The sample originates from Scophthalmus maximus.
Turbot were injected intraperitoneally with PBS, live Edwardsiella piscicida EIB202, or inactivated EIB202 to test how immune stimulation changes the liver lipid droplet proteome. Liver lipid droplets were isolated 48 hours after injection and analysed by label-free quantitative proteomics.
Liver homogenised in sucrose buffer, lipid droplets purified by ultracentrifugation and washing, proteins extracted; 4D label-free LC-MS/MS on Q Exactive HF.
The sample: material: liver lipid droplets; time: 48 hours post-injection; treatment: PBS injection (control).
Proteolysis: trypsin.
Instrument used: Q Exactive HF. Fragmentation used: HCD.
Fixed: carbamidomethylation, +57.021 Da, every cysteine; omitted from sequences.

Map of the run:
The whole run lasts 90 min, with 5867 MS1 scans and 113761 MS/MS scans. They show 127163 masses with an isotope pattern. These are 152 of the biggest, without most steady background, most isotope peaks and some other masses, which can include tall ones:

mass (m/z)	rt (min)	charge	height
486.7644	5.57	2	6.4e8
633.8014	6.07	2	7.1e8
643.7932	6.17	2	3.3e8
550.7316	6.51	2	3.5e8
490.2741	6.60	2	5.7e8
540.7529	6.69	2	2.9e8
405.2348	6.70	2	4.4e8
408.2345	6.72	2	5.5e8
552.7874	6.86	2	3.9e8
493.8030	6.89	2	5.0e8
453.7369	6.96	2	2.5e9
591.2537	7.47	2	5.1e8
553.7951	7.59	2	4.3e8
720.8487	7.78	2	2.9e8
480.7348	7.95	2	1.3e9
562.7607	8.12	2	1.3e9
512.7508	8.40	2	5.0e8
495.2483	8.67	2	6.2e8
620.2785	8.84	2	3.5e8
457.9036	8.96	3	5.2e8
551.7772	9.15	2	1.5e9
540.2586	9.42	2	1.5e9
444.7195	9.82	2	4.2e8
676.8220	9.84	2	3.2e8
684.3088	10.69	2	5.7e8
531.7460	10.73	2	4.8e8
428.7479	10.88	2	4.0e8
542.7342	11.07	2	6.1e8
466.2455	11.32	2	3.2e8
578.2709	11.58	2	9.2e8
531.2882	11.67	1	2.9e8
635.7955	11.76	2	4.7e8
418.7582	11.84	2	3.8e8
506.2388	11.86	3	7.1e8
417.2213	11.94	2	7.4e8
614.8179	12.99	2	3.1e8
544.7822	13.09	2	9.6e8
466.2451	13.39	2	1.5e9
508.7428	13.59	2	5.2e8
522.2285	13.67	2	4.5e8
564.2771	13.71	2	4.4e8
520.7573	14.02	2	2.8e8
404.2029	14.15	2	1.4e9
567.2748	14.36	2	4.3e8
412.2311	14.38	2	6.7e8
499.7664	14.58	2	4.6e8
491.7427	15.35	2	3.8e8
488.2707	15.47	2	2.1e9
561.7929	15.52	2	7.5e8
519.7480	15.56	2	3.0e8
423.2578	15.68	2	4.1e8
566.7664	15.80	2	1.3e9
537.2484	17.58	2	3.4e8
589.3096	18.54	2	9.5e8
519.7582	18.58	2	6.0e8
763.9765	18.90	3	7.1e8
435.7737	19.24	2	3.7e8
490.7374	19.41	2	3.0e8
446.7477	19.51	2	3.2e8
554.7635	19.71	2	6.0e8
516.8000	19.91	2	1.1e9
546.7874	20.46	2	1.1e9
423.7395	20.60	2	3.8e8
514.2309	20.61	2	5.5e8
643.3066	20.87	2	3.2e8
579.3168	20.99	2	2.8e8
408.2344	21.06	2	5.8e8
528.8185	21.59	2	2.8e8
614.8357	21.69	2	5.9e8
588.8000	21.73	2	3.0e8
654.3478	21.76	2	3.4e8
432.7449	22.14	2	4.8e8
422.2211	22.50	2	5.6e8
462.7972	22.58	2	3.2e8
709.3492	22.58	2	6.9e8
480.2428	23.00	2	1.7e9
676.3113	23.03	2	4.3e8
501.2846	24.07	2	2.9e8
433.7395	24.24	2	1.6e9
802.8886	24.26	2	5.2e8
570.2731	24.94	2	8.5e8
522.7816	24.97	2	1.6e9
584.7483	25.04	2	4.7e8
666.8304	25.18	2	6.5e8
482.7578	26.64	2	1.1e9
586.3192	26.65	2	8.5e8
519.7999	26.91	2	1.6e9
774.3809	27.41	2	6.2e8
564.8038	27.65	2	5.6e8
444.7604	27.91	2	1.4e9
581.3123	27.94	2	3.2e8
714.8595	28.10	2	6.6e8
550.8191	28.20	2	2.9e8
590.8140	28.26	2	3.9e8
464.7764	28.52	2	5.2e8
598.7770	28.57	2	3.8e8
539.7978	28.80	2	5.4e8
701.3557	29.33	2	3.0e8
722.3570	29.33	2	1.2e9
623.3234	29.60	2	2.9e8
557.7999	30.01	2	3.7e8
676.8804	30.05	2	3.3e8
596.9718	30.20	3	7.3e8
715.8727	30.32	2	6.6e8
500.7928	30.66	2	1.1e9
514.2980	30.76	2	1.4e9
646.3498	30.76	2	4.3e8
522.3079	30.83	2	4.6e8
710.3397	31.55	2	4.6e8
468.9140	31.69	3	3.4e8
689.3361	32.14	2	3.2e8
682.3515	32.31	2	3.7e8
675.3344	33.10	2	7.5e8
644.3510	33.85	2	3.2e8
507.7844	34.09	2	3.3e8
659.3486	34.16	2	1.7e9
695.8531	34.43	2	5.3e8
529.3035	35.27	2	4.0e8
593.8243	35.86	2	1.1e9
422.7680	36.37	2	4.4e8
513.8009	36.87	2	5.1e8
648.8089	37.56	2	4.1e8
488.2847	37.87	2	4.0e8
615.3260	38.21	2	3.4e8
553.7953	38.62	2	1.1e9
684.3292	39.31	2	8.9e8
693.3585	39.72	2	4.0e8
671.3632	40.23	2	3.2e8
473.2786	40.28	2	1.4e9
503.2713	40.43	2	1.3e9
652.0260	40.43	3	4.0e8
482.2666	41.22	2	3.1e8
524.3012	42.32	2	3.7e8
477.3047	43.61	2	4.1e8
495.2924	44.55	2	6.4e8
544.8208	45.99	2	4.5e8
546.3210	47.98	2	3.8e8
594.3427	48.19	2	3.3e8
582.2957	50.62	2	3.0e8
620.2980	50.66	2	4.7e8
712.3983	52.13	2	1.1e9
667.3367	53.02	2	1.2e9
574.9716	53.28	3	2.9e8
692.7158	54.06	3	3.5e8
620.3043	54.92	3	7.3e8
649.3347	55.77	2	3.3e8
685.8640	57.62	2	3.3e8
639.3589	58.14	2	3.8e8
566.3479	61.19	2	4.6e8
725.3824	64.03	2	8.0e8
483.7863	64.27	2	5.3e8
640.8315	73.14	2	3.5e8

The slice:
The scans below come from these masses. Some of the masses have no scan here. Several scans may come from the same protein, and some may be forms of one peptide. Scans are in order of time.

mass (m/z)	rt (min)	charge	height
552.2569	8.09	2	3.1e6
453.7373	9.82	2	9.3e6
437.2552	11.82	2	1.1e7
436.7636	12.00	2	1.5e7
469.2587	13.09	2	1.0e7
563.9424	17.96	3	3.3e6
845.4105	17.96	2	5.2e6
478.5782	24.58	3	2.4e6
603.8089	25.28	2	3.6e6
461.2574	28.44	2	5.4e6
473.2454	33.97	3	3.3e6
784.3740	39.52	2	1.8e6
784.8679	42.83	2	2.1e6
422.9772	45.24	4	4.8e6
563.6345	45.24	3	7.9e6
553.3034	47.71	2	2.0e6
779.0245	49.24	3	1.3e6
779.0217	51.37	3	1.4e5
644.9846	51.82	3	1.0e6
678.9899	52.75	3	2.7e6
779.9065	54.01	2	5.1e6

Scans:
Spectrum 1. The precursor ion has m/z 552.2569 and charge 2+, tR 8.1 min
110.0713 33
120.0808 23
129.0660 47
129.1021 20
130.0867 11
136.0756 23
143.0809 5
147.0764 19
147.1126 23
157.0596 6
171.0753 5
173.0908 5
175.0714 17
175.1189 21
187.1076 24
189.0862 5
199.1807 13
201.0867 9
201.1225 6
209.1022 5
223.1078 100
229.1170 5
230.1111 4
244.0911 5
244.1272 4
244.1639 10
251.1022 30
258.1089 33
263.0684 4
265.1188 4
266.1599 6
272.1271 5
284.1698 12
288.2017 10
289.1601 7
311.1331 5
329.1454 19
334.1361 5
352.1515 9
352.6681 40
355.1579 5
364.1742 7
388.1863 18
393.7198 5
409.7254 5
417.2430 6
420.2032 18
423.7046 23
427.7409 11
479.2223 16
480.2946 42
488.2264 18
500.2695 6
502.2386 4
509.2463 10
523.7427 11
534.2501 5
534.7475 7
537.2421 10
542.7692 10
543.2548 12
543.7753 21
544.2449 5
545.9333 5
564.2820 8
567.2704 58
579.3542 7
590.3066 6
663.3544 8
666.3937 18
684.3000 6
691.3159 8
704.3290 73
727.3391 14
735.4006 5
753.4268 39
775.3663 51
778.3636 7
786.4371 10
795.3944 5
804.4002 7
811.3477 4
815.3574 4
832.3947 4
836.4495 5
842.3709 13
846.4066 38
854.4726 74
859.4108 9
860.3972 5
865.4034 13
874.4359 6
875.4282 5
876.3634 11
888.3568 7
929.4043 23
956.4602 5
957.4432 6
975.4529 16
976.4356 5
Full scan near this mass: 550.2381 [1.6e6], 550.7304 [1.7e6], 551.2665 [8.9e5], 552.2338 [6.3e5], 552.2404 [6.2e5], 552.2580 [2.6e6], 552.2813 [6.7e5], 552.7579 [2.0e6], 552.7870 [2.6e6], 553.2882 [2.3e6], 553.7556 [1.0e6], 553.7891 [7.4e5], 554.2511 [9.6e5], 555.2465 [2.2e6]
Peaks accounted for:
y1 175.1189
y2 289.1601
y3 420.2032
y4 567.2704
y5 704.3290
y5++ 352.6681
y6 775.3663
y6++ 388.1863
y7 846.4066
y7++ 423.7046
y8 975.4529
y8++ 488.2264
y9++ 523.7427
b2 129.0660
b3 258.1089
b4 329.1454
b6 537.2421
b8 815.3574
y8-H2O 957.4432
y8-H2O++ 479.2223
b4-H2O 311.1331
a3 230.1111
a6 509.2463
prec-H2O++ 543.2548
int. AA 143.0809
int. AE-CO 173.0908
int. AE 201.0867
int. AH 209.1022
immonium H 110.0713
immonium F 120.0808
Top hit: GAEAAHFMNR, 99%
From: 5'-nucleotidase (F2P81_024620, A0A6A4RXE4)
Probable second peptide in the scan: SYTSSVPVHK/2 at m/z 552.79, with y1 147.1126, b2 251.1022, y2 284.1698, b3 352.1515, y4 480.2946, y6 666.3937, y7 753.4268, y8 854.4726

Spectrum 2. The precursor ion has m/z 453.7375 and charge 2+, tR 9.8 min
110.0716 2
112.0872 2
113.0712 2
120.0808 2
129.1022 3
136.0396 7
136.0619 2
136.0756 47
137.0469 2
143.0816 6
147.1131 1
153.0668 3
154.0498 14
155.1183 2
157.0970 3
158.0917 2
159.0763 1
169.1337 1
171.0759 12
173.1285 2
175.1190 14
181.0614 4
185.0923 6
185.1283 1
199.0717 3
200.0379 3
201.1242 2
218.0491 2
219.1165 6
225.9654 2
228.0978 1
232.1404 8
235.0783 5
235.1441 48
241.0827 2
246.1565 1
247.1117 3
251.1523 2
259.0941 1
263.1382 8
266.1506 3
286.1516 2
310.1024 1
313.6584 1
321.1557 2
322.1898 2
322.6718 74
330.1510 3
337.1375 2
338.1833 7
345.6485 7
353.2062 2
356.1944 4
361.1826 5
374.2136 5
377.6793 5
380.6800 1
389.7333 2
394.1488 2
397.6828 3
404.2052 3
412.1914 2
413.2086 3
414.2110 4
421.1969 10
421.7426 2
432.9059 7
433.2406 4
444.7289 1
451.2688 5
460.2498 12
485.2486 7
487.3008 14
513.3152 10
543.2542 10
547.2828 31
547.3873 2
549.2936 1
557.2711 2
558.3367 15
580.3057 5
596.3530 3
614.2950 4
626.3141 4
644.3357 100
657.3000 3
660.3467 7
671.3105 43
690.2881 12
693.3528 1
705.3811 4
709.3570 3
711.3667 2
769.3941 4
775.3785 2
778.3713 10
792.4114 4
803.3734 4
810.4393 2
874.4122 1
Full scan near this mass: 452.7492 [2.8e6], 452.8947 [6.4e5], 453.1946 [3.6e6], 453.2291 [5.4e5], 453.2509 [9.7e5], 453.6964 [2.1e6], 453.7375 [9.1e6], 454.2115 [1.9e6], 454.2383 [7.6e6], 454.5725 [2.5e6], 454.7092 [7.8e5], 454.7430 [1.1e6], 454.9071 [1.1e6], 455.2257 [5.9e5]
Peaks accounted for:
y1 175.1190
y2 232.1404
y3 361.1826
y4 460.2498
y5 547.2828
y6 644.3357
y6++ 322.6718
y7++ 404.2052
b2 263.1382
y1-NH3 158.0917
a2 235.1441
prec-H2O++ 444.7289
int. PS-CO 157.0970
int. PS 185.0923
immonium R-NH3 112.0872
immonium Y 136.0756
Top hit: VYPSVEGR, 99%
From: 5'-nucleotidase (F2P81_024620, A0A6A4RXE4)

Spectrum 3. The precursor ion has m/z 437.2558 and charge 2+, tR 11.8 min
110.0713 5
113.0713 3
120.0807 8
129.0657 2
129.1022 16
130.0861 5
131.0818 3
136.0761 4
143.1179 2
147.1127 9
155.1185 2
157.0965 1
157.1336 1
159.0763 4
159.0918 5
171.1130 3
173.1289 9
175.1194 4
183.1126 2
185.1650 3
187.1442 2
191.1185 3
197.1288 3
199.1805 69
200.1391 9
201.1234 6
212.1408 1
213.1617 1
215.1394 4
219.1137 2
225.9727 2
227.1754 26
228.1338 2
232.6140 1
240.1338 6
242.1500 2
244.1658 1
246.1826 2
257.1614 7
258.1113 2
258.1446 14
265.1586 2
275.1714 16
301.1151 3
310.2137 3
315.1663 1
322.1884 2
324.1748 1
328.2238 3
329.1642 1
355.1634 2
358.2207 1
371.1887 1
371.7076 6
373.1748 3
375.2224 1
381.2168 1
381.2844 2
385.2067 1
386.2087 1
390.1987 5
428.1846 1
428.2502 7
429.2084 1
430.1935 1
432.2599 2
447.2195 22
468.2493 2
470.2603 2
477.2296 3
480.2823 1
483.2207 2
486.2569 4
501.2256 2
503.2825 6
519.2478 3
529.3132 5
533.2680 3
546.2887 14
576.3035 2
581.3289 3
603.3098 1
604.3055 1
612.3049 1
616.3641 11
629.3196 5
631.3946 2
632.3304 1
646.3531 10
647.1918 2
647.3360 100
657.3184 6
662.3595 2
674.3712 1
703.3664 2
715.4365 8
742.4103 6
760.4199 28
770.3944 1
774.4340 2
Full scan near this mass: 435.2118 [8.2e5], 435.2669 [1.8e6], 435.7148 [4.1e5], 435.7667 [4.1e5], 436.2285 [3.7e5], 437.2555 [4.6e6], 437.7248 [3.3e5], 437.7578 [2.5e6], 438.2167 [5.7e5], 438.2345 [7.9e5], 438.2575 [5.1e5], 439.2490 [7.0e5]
Peaks accounted for:
y1 147.1127
y2 275.1714
y3 390.1987
y4 447.2195
y5 546.2887
y6 647.3360
y6++ 324.1748
y7 760.4199
b2 227.1754
b3 328.2238
y1-H2O 129.1022
y1-NH3 130.0861
y2-H2O 257.1614
y2-NH3 258.1446
y3-NH3 373.1748
y4-H2O 429.2084
y4-NH3 430.1935
y6-H2O 629.3196
y6-H2O++ 315.1663
y7-H2O 742.4103
y7-H2O++ 371.7076
b3-H2O 310.2137
b6-H2O 581.3289
a2 199.1805
prec-H2O++ 428.2502
int. VG 157.0965
int. TV-CO 173.1289
int. TV-H2O 183.1126
int. LT-CO 187.1442
int. LT-H2O 197.1288
int. TV 201.1234
int. LT 215.1394
int. GDQ 301.1151
Top hit: ILTVGDQK, 98%
From: 5'-nucleotidase (F2P81_024620, A0A6A4RXE4)

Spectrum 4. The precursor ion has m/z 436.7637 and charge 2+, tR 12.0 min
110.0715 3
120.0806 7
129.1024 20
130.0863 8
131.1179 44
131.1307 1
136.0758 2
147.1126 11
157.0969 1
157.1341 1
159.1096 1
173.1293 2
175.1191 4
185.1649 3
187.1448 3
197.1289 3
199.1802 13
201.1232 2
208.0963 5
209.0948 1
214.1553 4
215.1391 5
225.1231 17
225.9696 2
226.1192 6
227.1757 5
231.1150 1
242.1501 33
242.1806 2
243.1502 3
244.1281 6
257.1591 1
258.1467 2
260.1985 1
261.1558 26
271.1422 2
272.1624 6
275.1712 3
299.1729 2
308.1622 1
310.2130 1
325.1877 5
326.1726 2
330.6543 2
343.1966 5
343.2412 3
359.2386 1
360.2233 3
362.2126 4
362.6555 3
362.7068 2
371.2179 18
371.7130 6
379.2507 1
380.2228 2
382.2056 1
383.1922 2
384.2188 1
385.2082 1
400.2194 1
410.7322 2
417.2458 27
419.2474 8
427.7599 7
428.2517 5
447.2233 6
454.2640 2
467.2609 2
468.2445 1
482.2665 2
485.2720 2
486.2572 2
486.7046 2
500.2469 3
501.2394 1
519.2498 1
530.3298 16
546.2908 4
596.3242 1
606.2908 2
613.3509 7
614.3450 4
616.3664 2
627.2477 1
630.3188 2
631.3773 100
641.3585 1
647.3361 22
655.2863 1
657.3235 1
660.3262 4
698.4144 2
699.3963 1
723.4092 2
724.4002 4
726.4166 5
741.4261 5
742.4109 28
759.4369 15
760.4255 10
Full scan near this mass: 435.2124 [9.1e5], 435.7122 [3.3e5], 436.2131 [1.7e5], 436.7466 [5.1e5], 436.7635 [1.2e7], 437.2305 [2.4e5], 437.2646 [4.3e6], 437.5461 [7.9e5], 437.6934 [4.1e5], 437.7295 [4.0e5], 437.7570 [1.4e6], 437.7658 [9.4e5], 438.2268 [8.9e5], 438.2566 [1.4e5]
Peaks accounted for:
y1 147.1126
y2 261.1558
y3 360.2233
y4 417.2458
y5 530.3298
y6 631.3773
y7 759.4369
y7++ 380.2228
b2 242.1501
b3 343.1966
b7 726.4166
y1-H2O 129.1024
y1-NH3 130.0863
y2-NH3 244.1281
y4-NH3 400.2194
y6-NH3 614.3450
y7-H2O 741.4261
y7-NH3 742.4109
y7-H2O++ 371.2179
b2-NH3 225.1231
b3-H2O 325.1877
b3-NH3 326.1726
a2 214.1553
prec-H2O++ 427.7599
prec-NH3++ 428.2517
int. GV 157.0969
int. TL-CO 187.1448
int. TL-H2O 197.1289
int. TL 215.1391
int. GVN 271.1422
int. TLG 272.1624
Top hit: LQTLGVNK, 99%
From: 5'-nucleotidase (F2P81_024620, A0A6A4RXE4)

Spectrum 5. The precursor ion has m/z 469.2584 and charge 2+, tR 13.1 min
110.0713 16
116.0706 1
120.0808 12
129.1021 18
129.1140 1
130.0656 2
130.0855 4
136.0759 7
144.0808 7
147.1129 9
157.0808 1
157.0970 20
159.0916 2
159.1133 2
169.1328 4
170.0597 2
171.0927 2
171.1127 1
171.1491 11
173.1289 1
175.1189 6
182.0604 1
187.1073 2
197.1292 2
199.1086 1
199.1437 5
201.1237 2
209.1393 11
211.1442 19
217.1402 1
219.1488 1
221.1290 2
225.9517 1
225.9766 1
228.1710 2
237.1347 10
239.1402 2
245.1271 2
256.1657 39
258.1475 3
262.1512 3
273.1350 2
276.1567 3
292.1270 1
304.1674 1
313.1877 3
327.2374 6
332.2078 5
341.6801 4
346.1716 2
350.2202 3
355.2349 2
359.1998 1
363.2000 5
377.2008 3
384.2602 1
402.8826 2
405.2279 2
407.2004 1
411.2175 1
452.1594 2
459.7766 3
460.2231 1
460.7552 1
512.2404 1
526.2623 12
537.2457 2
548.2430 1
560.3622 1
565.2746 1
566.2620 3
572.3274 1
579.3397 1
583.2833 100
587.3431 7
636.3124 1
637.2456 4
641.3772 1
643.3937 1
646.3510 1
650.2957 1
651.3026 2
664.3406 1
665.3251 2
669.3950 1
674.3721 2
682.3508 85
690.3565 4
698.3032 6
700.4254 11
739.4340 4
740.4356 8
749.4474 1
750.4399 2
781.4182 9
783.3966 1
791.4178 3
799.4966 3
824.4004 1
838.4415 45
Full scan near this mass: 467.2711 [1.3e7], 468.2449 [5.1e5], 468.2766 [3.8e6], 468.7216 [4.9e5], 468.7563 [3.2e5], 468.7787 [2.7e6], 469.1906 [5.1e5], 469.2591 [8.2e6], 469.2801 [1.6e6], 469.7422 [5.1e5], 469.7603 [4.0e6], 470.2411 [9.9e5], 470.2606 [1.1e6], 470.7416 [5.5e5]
Peaks accounted for:
y1 175.1189
y2 262.1512
y3 363.2000
y4 526.2623
y5 583.2833
y6 682.3508
y6++ 341.6801
y7 781.4182
y8 838.4415
b2 157.0970
b3 256.1657
b4 355.2349
y2-NH3 245.1271
y3-NH3 346.1716
y5-H2O 565.2746
y5-NH3 566.2620
y6-H2O 664.3406
y6-NH3 665.3251
a2 129.1021
a3 228.1710
a4 327.2374
int. VV-CO 171.1491
int. VV 199.1437
int. GVVG 313.1877
immonium R 129.1140
immonium Y 136.0759
Top hit: VGVVGYTSR, 99%
From: 5'-nucleotidase (F2P81_024620, A0A6A4RXE4)

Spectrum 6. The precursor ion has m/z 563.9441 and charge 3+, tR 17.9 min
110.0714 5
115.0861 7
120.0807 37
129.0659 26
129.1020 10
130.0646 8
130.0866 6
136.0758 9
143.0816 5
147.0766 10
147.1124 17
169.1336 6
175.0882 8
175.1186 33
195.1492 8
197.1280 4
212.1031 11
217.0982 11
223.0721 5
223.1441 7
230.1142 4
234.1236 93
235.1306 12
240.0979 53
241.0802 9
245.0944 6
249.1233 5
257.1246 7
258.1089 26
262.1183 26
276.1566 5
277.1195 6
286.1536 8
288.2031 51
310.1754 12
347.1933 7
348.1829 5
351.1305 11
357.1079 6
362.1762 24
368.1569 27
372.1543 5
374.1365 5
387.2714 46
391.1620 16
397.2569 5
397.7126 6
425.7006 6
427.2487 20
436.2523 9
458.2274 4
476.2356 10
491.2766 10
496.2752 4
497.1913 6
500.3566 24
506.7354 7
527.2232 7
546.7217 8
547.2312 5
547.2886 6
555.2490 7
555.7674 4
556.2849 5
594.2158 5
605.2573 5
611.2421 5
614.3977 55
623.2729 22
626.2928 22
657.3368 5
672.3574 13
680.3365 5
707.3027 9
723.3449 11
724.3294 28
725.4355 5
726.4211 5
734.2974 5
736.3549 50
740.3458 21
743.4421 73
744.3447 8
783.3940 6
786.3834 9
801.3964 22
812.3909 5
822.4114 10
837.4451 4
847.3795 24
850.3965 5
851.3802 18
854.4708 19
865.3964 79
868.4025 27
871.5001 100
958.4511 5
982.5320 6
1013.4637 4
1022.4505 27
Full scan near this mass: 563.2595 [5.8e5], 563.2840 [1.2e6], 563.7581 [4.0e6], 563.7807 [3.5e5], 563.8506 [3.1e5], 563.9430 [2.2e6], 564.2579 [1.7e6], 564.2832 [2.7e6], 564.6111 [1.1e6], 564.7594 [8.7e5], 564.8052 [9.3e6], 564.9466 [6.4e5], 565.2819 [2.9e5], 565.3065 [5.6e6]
Peaks accounted for:
y1 147.1124
y2 310.1754
y4 496.2752
y6 740.3458
y7 868.4025
b2 197.1280
b5 626.2928
b6 723.3449
b6++ 362.1762
b7 822.4114
y1-H2O 129.1020
y1-NH3 130.0866
y2-NH3++ 147.0766
y7-H2O 850.3965
y7-NH3 851.3802
y7-H2O++ 425.7006
a2 169.1336
immonium H 110.0714
immonium Y 136.0758
Top hit: VPHYEPVQDESVYK, 90%
From: 5'-nucleotidase (F2P81_024620, A0A6A4RXE4)
Probable second peptide in the scan: NFELM[+15.9949]EAEK/2 at m/z 563.76, with b2 262.1183, y2 276.1566, y3 347.1933, b3 391.1620, y4 476.2356, y5 623.2729, y6 736.3549, y7 865.3964

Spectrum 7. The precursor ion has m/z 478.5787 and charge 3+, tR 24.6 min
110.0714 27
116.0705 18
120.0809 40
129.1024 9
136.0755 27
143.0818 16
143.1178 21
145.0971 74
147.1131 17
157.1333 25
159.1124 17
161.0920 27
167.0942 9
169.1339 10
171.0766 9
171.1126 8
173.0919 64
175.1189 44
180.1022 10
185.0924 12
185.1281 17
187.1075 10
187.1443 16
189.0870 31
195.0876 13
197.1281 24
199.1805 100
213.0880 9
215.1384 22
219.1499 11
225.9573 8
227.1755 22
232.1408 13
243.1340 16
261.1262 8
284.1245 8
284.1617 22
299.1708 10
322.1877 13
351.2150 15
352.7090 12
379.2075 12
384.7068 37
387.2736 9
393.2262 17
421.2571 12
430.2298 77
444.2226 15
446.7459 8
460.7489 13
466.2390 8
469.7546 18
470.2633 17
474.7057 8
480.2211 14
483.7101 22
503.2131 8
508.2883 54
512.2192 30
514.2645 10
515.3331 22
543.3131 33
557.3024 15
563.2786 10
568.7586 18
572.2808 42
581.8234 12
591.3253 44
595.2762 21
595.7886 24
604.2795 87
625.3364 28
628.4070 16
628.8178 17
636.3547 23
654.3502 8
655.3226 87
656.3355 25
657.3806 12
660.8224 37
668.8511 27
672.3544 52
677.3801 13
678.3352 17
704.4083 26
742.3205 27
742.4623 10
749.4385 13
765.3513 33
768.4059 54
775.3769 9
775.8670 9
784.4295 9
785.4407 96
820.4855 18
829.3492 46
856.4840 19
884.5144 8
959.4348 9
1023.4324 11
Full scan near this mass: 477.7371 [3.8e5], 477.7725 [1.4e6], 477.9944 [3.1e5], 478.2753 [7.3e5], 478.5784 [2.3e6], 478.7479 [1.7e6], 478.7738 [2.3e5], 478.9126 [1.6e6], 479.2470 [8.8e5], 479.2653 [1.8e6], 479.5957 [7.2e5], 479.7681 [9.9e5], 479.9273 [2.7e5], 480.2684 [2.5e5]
Peaks accounted for:
y1 175.1189
y6 742.3205
y7 829.3492
y8++ 483.7101
y9 1023.4324
y9++ 512.2192
y10++ 568.7586
y11++ 604.2795
y12++ 660.8224
b2 227.1755
y7-CH4SO 765.3513
y8-H2O++ 474.7057
y9-CH4SO 959.4348
y9-CH4SO++ 480.2211
y9-H2O++ 503.2131
y11-CH4SO++ 572.2808
y11-H2O++ 595.2762
a2 199.1805
int. ALGH 379.2075
immonium H 110.0714
immonium F 120.0809
Top hit: IIALGHSGFTM[+15.9949]DR, 99%
From: 5'-nucleotidase (F2P81_024620, A0A6A4RXE4)
Probable second peptide in the scan: STIM[+15.9949]SVFR/2 at m/z 478.75, with b2 189.0870, y2 322.1877, y3 421.2571, y4 508.2883, y5 655.3226, y6 768.4059

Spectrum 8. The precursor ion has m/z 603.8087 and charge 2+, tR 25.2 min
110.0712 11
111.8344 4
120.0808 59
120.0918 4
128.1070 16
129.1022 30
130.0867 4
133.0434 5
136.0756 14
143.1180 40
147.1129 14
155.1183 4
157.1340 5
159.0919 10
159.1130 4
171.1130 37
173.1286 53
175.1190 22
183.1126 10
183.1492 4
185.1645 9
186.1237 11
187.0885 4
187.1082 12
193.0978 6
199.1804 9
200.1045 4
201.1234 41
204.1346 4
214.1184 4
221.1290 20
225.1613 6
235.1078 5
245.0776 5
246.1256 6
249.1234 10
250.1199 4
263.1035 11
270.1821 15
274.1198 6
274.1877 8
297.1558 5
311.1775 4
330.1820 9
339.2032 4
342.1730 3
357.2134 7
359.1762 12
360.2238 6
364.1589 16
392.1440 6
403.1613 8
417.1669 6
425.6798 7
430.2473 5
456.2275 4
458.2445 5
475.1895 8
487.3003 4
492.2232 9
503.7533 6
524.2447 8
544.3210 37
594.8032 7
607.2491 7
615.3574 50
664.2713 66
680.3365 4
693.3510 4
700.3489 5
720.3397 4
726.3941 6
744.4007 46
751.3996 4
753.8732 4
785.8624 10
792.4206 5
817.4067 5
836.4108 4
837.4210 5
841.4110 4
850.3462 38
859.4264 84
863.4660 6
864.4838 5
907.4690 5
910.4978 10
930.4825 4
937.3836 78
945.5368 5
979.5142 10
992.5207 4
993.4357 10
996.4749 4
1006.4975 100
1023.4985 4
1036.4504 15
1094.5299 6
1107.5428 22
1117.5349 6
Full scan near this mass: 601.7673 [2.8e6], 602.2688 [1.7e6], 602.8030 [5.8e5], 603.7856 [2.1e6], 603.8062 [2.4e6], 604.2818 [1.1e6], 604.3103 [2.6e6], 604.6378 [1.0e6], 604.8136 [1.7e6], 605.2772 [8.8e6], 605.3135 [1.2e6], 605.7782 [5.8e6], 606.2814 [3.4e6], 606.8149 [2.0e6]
Peaks accounted for:
y1 175.1190
y2 274.1877
y4 487.3003
y5 544.3210
y6 615.3574
y7 744.4007
y8 859.4264
y9 1006.4975
y9++ 503.7533
y10 1107.5428
b2 201.1234
y7-H2O 726.3941
y8-H2O 841.4110
b2-H2O 183.1126
b3-H2O 330.1820
a2 173.1286
prec-H2O++ 594.8032
int. NV-CO 186.1237
int. NV 214.1184
int. TF-CO 221.1290
int. FD-CO 235.1078
int. DE 245.0776
int. TF 249.1234
int. FD 263.1035
int. FDE 392.1440
immonium F 120.0808
Top hit: VTFDEAGNVVR, 99%
From: 5'-nucleotidase (F2P81_024620, A0A6A4RXE4)

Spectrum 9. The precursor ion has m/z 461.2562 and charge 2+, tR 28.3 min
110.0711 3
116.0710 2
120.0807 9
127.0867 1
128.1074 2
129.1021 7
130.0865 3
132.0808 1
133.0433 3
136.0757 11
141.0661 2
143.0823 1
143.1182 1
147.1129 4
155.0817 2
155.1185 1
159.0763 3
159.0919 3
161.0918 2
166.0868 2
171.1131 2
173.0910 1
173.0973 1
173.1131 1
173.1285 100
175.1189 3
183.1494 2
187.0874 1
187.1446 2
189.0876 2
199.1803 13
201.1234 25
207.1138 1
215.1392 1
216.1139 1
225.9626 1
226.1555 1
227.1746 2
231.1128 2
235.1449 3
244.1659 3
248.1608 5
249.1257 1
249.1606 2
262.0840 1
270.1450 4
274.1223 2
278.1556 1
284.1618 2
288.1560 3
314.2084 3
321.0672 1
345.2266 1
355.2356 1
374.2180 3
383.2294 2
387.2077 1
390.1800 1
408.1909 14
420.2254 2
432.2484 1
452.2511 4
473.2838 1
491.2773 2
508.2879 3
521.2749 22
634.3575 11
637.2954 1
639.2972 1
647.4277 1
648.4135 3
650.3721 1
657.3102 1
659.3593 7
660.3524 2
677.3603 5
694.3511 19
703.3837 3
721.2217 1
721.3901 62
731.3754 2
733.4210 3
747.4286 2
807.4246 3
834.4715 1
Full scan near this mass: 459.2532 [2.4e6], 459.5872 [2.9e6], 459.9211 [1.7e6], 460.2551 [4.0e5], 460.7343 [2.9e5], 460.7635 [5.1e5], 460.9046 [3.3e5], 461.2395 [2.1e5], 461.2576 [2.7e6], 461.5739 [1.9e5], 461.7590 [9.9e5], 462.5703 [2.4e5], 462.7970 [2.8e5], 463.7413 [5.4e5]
Peaks accounted for:
y1 147.1129
y2 248.1608
y3 408.1909
y4 521.2749
y5 634.3575
y6 721.3901
y7 834.4715
b2 201.1234
b3 288.1560
y1-H2O 129.1021
y1-NH3 130.0865
y3-H2O 390.1800
y6-H2O 703.3837
b3-H2O 270.1450
b4-H2O 383.2294
a2 173.1285
prec-H2O++ 452.2511
int. IL-CO 199.1803
int. IL 227.1746
int. CT 262.0840
int. LC 274.1223
int. LSI 314.2084
int. ILC 387.2077
immonium C(cam) 133.0433
Top hit: SLSILCTK, 99%
From: 5'-nucleotidase (F2P81_024620, A0A6A4RXE4)

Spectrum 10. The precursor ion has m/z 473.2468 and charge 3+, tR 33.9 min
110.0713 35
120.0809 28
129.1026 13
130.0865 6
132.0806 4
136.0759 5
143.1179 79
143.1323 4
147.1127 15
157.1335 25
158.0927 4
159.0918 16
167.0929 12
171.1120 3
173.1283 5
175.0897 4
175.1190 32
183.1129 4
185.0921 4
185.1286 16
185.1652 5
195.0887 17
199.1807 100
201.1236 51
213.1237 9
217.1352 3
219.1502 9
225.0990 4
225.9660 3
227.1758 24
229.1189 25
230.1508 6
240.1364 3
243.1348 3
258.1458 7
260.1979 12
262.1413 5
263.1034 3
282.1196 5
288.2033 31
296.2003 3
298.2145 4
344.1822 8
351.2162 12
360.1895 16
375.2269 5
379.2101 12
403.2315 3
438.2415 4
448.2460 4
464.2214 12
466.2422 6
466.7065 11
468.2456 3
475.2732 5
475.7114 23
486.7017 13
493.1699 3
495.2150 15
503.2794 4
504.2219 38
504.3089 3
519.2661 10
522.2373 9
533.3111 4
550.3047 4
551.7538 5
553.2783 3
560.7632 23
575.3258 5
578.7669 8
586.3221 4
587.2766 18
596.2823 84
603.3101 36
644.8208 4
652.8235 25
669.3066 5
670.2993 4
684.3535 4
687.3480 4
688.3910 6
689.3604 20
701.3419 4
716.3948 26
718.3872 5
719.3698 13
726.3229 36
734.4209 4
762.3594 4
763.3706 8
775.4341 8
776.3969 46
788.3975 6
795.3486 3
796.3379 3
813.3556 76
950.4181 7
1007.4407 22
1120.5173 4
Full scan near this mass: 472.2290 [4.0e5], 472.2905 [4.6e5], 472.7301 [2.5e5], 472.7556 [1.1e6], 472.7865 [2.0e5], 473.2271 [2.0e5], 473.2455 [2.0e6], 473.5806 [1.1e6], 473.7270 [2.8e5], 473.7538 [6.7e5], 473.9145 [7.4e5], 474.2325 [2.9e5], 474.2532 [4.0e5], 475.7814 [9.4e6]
Against scan 7, this peptide measures about 16.00 Da lighter. The peaks in common include that scan's b2 and y1. Shifted by that mass, divided by the ion's charge: scan 7's y6 to 726.3229, y7 to 813.3556, y8++ to 475.7114, y9 to 1007.4407, y9++ to 504.2219.
Peaks accounted for:
y1 175.1190
y4 522.2373
y5 669.3066
y6 726.3229
y7 813.3556
y8 950.4181
y8++ 475.7114
y9 1007.4407
y9++ 504.2219
y10 1120.5173
y10++ 560.7632
y11++ 596.2823
y12++ 652.8235
b2 227.1758
b3 298.2145
y1-NH3 158.0927
y7-H2O 795.3486
y7-NH3 796.3379
y8-H2O++ 466.7065
y9-H2O++ 495.2150
y10-H2O++ 551.7538
y11-H2O++ 587.2766
a2 199.1807
int. LG-CO 143.1179
int. IA-CO 157.1335
int. GH-CO 167.0929
int. LG 171.1120
int. IA 185.1286
int. GH 195.0887
int. HS 225.0990
int. GHS 282.1196
int. ALGH 379.2101
immonium H 110.0713
immonium F 120.0809
Top hit: IIALGHSGFTMDR, 99%
From: 5'-nucleotidase (F2P81_024620, A0A6A4RXE4)

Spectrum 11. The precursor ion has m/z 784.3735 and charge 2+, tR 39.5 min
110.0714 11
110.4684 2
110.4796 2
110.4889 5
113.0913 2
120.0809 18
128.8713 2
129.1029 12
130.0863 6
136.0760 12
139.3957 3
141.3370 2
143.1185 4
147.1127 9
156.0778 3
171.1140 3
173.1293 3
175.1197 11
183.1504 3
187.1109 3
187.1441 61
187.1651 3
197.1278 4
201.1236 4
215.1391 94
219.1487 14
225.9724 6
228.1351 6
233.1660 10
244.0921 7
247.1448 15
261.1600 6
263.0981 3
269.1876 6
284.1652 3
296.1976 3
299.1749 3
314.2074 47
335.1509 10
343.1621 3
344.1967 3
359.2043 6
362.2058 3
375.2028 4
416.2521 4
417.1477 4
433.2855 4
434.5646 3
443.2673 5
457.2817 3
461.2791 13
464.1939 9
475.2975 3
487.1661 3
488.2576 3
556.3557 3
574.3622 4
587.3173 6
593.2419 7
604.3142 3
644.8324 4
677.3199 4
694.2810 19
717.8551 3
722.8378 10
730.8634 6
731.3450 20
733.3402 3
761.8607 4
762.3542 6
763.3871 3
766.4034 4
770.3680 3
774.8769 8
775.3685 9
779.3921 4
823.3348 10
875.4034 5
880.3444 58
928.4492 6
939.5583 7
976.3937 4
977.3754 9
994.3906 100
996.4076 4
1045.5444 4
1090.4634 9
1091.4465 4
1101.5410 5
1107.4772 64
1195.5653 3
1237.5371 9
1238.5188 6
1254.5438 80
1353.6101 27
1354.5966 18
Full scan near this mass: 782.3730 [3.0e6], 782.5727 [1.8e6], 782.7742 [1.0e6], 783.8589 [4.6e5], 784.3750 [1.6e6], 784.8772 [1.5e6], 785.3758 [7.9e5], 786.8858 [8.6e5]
Peaks accounted for:
y1 175.1197
y2 335.1509
y3 464.1939
y4 593.2419
y5 694.2810
y6 823.3348
y7 880.3444
y8 994.3906
y9 1107.4772
y10 1254.5438
y11 1353.6101
y11++ 677.3199
b2 215.1391
b3 314.2074
b4 461.2791
b5 574.3622
y8-H2O 976.3937
y8-NH3 977.3754
y9-NH3 1090.4634
y10-NH3 1237.5371
b2-H2O 197.1278
b3-H2O 296.1976
b4-H2O 443.2673
b5-H2O 556.3557
a2 187.1441
a4 433.2855
prec-H2O++ 775.3685
int. VF-CO 219.1487
int. LN 228.1351
int. FL-CO 233.1660
int. VF 247.1448
int. FL 261.1600
int. FLN 375.2028
immonium F 120.0809
Top hit: TLVFLNGETEECR, 99%
From: 5'-nucleotidase (F2P81_024620, A0A6A4RXE4)

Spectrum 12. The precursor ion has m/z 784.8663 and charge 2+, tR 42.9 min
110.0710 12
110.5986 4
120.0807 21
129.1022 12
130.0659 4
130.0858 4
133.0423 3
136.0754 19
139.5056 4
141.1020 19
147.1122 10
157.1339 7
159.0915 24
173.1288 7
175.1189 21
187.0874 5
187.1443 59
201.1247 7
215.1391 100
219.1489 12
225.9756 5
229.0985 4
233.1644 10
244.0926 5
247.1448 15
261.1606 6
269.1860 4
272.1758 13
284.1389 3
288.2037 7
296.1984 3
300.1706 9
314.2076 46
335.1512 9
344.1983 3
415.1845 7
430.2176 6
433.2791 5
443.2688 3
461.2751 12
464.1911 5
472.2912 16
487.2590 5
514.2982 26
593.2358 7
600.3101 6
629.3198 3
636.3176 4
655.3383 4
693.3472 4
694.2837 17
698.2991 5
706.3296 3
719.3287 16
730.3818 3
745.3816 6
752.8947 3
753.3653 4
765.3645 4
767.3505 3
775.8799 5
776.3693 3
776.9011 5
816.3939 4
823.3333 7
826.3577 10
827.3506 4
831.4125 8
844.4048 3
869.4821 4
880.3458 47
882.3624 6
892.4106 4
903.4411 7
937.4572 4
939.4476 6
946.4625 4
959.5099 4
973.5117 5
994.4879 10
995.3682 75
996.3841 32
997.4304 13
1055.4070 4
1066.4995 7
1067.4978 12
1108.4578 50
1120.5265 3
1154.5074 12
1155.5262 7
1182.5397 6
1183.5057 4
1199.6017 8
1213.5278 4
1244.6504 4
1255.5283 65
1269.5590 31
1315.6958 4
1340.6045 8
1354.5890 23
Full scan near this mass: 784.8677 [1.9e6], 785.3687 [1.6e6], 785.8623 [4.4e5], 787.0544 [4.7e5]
Against scan 11, this peptide measures about 0.99 Da heavier. Recurring here: scan 11's b4, y1, y2, y3, y4, y5, y6 and y7. Moved by the same mass: that scan's y8 to 995.3682, y9 to 1108.4578, y10 to 1255.5283, y11 to 1354.5890.
Peaks accounted for:
y1 175.1189
y2 335.1512
y3 464.1911
y4 593.2358
y5 694.2837
y6 823.3333
y7 880.3458
y8 995.3682
y9 1108.4578
y10 1255.5283
y11 1354.5890
b2 215.1391
b3 314.2076
b4 461.2751
b3-H2O 296.1984
b4-H2O 443.2688
a2 187.1443
a4 433.2791
int. VF-CO 219.1489
int. FL-CO 233.1644
int. VF 247.1448
int. FL 261.1606
int. LN[+0.9840]GE 415.1845
immonium F 120.0807
immonium C(cam) 133.0423
Top hit: TLVFLN[+0.9840]GETEECR, 99%
From: 5'-nucleotidase (F2P81_024620, A0A6A4RXE4)

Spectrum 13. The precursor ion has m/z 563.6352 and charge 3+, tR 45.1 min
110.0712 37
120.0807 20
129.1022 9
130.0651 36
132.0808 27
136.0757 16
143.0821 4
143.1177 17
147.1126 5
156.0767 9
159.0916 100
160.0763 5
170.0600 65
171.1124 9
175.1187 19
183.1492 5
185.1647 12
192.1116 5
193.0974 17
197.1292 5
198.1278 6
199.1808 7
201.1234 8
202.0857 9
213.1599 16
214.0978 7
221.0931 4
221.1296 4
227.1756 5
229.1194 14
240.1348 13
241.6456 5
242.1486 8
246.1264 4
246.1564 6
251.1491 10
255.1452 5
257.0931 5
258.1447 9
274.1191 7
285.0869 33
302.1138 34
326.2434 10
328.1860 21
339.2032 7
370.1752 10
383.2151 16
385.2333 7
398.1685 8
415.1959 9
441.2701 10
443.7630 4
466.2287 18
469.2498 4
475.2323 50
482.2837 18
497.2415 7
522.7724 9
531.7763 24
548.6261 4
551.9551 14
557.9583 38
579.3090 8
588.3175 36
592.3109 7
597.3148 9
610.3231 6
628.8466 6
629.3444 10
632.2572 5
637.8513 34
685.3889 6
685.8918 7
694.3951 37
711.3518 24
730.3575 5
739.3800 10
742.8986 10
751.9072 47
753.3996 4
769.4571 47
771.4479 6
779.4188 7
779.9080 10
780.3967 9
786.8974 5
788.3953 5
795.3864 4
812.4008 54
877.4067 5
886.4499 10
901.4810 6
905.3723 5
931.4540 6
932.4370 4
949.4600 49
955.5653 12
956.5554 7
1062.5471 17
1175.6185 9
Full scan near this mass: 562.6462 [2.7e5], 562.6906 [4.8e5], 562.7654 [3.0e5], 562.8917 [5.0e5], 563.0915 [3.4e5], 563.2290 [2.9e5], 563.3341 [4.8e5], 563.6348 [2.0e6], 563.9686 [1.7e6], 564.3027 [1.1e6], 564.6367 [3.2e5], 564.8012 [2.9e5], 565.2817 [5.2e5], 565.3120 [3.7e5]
Peaks accounted for:
y1 175.1187
y2 246.1564
y3 383.2151
y3++ 192.1116
y4 482.2837
y4++ 241.6456
y5 597.3148
y6 711.3518
y7 812.4008
y8 949.4600
y8++ 475.2323
y9 1062.5471
y9++ 531.7763
y10 1175.6185
y10++ 588.3175
y11++ 637.8513
y12++ 694.3951
y13++ 751.9072
b2 302.1138
b3 415.1959
y8-H2O 931.4540
y8-NH3 932.4370
y8-H2O++ 466.2287
y9-H2O++ 522.7724
y11-H2O++ 628.8466
y11-NH3++ 629.3444
y12-H2O++ 685.3889
y13-H2O++ 742.8986
a2 274.1191
prec-NH3+++ 557.9583
int. LV-CO 185.1647
int. LL-CO 199.1808
int. DL-CO 201.1234
int. LV 213.1599
int. LL 227.1756
int. DL 229.1194
int. LH 251.1491
int. LVL 326.2434
int. DLV 328.1860
int. DLVL 441.2701
immonium H 110.0712
immonium W 159.0916
y12-H2O++ iso1 685.8918
Top hit: WDLVLLHTNDVHAR, 99%
From: 5'-nucleotidase (F2P81_024620, A0A6A4RXE4)

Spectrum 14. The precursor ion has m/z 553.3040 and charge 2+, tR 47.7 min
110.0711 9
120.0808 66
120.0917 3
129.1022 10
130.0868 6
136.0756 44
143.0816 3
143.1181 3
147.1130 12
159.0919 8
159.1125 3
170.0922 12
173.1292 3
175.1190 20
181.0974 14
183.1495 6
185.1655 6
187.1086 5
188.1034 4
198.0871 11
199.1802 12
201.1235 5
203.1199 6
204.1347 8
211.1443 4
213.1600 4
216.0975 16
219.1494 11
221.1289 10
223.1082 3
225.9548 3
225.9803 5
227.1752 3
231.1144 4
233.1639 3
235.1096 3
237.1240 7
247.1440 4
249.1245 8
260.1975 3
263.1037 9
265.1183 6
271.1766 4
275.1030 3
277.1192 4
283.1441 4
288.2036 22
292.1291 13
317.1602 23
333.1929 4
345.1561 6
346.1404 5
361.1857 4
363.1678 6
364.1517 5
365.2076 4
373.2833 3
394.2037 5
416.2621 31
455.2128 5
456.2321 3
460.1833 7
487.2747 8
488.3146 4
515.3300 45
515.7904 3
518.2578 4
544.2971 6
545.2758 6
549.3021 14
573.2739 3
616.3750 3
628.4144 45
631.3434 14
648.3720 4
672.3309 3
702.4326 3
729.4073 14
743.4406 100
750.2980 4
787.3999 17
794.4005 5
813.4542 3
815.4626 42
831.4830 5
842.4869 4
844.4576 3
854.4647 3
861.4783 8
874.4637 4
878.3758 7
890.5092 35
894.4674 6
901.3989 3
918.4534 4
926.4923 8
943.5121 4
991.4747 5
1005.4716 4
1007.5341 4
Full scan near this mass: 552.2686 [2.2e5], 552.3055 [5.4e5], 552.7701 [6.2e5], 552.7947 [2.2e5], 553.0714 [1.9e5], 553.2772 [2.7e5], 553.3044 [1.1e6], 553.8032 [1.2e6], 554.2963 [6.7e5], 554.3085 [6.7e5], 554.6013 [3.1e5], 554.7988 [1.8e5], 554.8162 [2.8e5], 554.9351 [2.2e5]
Peaks accounted for:
y1 175.1190
y2 288.2036
y3 416.2621
y4 515.3300
y5 628.4144
y6 743.4406
y7 890.5092
b3 216.0975
b4 363.1678
y2-NH3 271.1766
y8-H2O++ 487.2747
y9-H2O++ 515.7904
b3-H2O 198.0871
b4-H2O 345.1561
b5-H2O 460.1833
b7-H2O 672.3309
a3 188.1034
prec-H2O++ 544.2971
int. LV-CO 185.1655
int. LV 213.1600
int. TF-CO 221.1289
int. TF-H2O 231.1144
int. FD-CO 235.1096
int. TF 249.1245
int. FD 263.1037
int. TFD-H2O 346.1404
int. TFD 364.1517
immonium F 120.0808
Top hit: GGTFDLVQLR, 99%
From: 5'-nucleotidase (F2P81_024620, A0A6A4RXE4)

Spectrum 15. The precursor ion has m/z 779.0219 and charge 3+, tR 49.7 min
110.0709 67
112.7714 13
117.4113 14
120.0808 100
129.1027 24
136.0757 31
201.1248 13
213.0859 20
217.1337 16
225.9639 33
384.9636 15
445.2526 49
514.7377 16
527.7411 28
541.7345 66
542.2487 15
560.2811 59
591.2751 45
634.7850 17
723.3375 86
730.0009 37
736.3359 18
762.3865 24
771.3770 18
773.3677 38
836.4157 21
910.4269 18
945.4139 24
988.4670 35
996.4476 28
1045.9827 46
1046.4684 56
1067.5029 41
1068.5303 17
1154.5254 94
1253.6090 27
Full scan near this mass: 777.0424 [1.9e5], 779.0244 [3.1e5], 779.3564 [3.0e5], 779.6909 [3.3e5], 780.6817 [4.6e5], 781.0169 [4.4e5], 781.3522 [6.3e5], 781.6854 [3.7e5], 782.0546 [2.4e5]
Peaks accounted for:
y5 445.2526
y6 560.2811
y7 723.3375
y8 836.4157
y9 996.4476
y10 1067.5029
y11 1154.5254
y12 1253.6090
y16++ 910.4269
y18++ 988.4670
y19++ 1045.9827
y20+++ 730.0009
b8 945.4139
b9++ 541.7345
b10++ 591.2751
b11++ 634.7850
a2 217.1337
int. PD 213.0859
immonium H 110.0709
immonium F 120.0808
immonium Y 136.0757
Top hit: FPDGVEWNHVSACIYN[+0.9840]GGGVR, 99%
From: 5'-nucleotidase (F2P81_024620, A0A6A4RXE4)

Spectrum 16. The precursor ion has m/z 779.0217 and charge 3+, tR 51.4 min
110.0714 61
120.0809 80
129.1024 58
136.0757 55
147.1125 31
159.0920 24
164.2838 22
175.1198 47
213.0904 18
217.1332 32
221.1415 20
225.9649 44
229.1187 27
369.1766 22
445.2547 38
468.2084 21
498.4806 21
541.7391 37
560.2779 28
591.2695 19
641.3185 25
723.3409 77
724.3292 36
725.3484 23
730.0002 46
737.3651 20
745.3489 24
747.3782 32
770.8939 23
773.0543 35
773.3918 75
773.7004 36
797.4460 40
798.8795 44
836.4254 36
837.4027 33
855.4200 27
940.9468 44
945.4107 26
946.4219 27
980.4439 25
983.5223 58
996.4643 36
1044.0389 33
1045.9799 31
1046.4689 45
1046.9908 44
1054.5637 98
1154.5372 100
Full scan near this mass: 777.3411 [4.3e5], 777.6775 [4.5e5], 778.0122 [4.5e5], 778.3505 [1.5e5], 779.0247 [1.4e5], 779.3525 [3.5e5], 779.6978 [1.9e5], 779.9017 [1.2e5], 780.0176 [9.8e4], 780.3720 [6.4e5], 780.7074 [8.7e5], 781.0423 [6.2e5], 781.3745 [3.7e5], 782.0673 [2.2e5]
Same precursor as scan 15, but 2 min later. Recurring here: scan 15's y5, y6, y7, y8, y9, y11, y19++ and y20+++.
Peaks accounted for:
y1 175.1198
y5 445.2547
y6 560.2779
y7 723.3409
y8 836.4254
y9 996.4643
y11 1154.5372
y19++ 1045.9799
y20+++ 730.0002
b8 945.4107
b9++ 541.7391
b10++ 591.2695
a2 217.1332
int. PDGV 369.1766
immonium H 110.0714
immonium F 120.0809
immonium Y 136.0757
immonium W 159.0920
b8 iso1 946.4219
Top hit: FPDGVEWNHVSACIYN[+0.9840]GGGVR, 99%
From: 5'-nucleotidase (F2P81_024620, A0A6A4RXE4)

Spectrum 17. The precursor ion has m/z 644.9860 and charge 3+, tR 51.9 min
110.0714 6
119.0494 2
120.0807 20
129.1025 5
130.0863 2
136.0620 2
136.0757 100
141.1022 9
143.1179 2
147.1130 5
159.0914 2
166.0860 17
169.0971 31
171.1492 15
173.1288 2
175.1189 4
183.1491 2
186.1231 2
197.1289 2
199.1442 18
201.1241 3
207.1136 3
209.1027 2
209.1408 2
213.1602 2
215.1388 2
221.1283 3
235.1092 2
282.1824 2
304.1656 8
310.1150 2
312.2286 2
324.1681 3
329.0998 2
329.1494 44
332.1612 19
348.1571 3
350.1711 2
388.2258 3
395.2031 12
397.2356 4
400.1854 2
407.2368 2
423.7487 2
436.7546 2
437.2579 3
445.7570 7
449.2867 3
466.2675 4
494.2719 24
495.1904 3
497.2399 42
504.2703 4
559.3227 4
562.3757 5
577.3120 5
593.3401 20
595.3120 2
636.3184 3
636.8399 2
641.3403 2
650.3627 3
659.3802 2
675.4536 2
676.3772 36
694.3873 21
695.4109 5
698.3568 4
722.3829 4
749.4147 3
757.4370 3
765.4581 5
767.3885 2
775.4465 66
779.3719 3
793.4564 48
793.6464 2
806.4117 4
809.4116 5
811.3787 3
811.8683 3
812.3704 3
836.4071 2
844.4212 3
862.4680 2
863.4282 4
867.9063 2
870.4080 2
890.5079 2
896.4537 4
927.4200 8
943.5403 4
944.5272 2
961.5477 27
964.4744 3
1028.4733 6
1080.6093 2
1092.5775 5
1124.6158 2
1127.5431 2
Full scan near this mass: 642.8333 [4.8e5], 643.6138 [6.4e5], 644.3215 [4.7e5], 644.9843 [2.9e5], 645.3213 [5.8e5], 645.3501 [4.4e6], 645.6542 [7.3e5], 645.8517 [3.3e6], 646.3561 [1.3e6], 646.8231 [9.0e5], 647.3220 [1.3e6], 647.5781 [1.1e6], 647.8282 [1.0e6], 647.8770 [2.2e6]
Peaks accounted for:
y1 147.1130
y3 407.2368
y4 494.2719
y5 641.3403
y6 698.3568
y8 870.4080
y9 927.4200
y10 1028.4733
y11 1127.5431
y15++ 811.3787
y16++ 867.9063
b2 199.1442
b3 312.2286
b6 659.3802
b7 806.4117
y1-H2O 129.1025
y1-NH3 130.0863
y9-CH4SO 863.4282
y10-CH4SO 964.4744
y15-CH4SO++ 779.3719
a2 171.1492
int. PSY 348.1571
int. PSYM[+15.9949] 495.1904
immonium F 120.0807
immonium Y 136.0757
Top hit: VVLPSYM[+15.9949]VTGGDGFSM[+15.9949]IK, 99%
From: 5'-nucleotidase (F2P81_024620, A0A6A4RXE4)

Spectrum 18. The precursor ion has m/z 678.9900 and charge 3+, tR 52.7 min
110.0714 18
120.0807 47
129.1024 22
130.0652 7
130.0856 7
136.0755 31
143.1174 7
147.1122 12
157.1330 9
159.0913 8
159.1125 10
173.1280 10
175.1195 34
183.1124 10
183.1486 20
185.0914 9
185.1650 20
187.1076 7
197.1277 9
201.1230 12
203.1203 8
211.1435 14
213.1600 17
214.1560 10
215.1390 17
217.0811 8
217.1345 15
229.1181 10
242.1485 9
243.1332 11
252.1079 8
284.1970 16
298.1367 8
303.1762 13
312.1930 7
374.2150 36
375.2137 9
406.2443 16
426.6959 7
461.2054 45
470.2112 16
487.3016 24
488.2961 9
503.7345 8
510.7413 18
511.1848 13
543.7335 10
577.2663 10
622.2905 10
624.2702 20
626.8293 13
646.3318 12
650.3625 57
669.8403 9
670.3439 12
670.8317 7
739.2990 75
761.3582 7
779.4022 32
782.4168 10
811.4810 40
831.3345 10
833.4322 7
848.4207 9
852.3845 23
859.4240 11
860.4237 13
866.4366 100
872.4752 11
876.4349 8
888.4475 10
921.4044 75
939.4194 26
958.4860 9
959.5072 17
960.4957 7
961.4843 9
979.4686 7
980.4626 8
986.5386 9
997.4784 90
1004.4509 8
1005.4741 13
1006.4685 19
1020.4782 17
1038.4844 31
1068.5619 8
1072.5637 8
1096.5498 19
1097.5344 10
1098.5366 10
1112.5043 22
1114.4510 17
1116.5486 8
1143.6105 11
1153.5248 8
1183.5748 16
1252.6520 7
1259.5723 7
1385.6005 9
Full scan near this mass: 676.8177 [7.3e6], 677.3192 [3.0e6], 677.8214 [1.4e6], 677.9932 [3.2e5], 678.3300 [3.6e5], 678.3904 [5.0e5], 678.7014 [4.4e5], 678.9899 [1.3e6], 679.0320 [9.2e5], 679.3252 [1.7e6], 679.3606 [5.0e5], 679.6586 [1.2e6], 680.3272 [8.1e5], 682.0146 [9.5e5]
Peaks accounted for:
y1 175.1195
y2 303.1762
y3 374.2150
y4 487.3016
y5 650.3625
y6 779.4022
y7 866.4366
y8 997.4784
y9 1096.5498
y10 1183.5748
b2 252.1079
b5 511.1848
b6 624.2702
b7 739.2990
b8 852.3845
b8++ 426.6959
b9 939.4194
b9++ 470.2112
b10 1038.4844
b13 1385.6005
y7-H2O 848.4207
y8-H2O 979.4686
y8-NH3 980.4626
b9-H2O 921.4044
b9-H2O++ 461.2054
b10-H2O 1020.4782
b10-H2O++ 510.7413
int. SV-CO 159.1125
int. IS-CO 173.1280
int. IS-H2O 183.1124
int. SV 187.1076
int. IS 201.1230
int. SE 217.0811
int. DL 229.1181
immonium H 110.0714
immonium Y 136.0755
Top hit: HNSGDLDISVMSEYIAQR, 99%
From: 5'-nucleotidase (F2P81_024620, A0A6A4RXE4)

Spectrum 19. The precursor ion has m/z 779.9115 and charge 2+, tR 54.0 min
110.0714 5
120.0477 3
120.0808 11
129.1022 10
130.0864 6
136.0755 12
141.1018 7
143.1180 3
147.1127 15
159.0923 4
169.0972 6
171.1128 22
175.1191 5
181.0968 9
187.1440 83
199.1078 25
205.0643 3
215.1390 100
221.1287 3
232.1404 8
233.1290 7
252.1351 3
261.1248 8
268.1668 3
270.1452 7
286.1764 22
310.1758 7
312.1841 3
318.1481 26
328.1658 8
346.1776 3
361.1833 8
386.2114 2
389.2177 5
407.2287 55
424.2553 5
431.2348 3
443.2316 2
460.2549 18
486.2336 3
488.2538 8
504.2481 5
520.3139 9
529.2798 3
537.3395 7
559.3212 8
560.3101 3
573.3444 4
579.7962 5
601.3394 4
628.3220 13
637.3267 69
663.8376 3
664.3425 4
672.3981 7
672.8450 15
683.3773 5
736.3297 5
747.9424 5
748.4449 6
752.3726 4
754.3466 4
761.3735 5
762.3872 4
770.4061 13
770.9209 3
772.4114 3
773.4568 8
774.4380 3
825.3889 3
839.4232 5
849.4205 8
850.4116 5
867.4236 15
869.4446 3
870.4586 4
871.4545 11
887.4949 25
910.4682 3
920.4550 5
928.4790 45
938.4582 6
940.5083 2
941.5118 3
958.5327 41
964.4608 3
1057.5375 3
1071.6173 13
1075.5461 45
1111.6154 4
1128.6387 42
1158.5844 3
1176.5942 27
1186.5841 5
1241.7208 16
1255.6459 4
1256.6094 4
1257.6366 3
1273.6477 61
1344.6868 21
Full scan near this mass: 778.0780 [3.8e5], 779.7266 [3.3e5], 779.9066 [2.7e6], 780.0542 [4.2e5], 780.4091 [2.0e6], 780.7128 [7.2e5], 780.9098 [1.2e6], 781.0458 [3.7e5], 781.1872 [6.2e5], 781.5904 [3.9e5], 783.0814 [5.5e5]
Peaks accounted for:
y1 147.1127
y2 310.1758
y3 407.2287
y4 520.3139
y5 683.3773
y6 770.4061
y7 871.4545
y8 928.4790
y9 1075.5461
y10 1176.5942
y11 1273.6477
y11++ 637.3267
y12 1344.6868
y12++ 672.8450
b2 215.1390
b3 286.1764
y1-H2O 129.1022
y1-NH3 130.0864
y3-H2O 389.2177
y8-H2O 910.4682
y9-H2O 1057.5375
y10-H2O 1158.5844
y10-H2O++ 579.7962
y11-H2O 1255.6459
y11-NH3 1256.6094
y11-H2O++ 628.3220
y12-H2O++ 663.8376
b3-H2O 268.1668
a2 187.1440
int. AP-CO 141.1018
int. AP 169.0972
int. PT-CO 171.1128
int. PT-H2O 181.0968
int. PT 199.1078
int. PY-CO 233.1290
int. APT-H2O 252.1351
int. PY 261.1248
int. APT 270.1452
int. PTF-H2O 328.1658
int. PTF 346.1776
int. PTFGT 504.2481
immonium F 120.0808
immonium Y 136.0755
y12-H2O++ iso1 664.3425
Top hit: TLAPTFGTSYLPYK, 99%
From: 5'-nucleotidase (F2P81_024620, A0A6A4RXE4)

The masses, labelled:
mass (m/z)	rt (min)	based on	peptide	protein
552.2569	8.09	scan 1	GAEAAHFMNR	5'-nucleotidase (A0A6A4RXE4)
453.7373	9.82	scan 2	VYPSVEGR	5'-nucleotidase (A0A6A4RXE4)
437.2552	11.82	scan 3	ILTVGDQK	5'-nucleotidase (A0A6A4RXE4)
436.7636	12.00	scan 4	LQTLGVNK	5'-nucleotidase (A0A6A4RXE4)
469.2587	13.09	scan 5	VGVVGYTSR	5'-nucleotidase (A0A6A4RXE4)
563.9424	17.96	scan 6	VPHYEPVQDESVYK	5'-nucleotidase (A0A6A4RXE4)
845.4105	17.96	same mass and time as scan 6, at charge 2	VPHYEPVQDESVYK	5'-nucleotidase (A0A6A4RXE4)
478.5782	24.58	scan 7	IIALGHSGFTM[+15.9949]DR	5'-nucleotidase (A0A6A4RXE4)
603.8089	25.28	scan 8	VTFDEAGNVVR	5'-nucleotidase (A0A6A4RXE4)
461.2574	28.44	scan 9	SLSILCTK	5'-nucleotidase (A0A6A4RXE4)
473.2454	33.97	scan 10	IIALGHSGFTMDR	5'-nucleotidase (A0A6A4RXE4)
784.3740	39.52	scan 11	TLVFLNGETEECR	5'-nucleotidase (A0A6A4RXE4)
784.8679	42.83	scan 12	TLVFLN[+0.9840]GETEECR	5'-nucleotidase (A0A6A4RXE4)
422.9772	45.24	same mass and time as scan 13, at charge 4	WDLVLLHTNDVHAR	5'-nucleotidase (A0A6A4RXE4)
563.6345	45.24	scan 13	WDLVLLHTNDVHAR	5'-nucleotidase (A0A6A4RXE4)
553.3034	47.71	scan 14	GGTFDLVQLR	5'-nucleotidase (A0A6A4RXE4)
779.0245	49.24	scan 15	FPDGVEWNHVSACIYN[+0.9840]GGGVR	5'-nucleotidase (A0A6A4RXE4)
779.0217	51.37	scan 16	FPDGVEWNHVSACIYN[+0.9840]GGGVR	5'-nucleotidase (A0A6A4RXE4)
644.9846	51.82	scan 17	VVLPSYM[+15.9949]VTGGDGFSM[+15.9949]IK	5'-nucleotidase (A0A6A4RXE4)
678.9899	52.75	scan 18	HNSGDLDISVMSEYIAQR	5'-nucleotidase (A0A6A4RXE4)
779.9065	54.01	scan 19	TLAPTFGTSYLPYK	5'-nucleotidase (A0A6A4RXE4)

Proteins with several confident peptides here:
- Scans 1, 2, 3, 4, 5, 6, 7, 8, 9, 10, 11, 12, 13, 14, 15, 16, 17, 18 and 19: 16 peptides of 5'-nucleotidase (F2P81_024620, A0A6A4RXE4). These scans cover residues 34-47, 105-114, 173-203, 231-251, 316-326, 366-378, 399-419, 443-452, 496-503, 506-537, 543-560 and 563-570 of its 598 residues.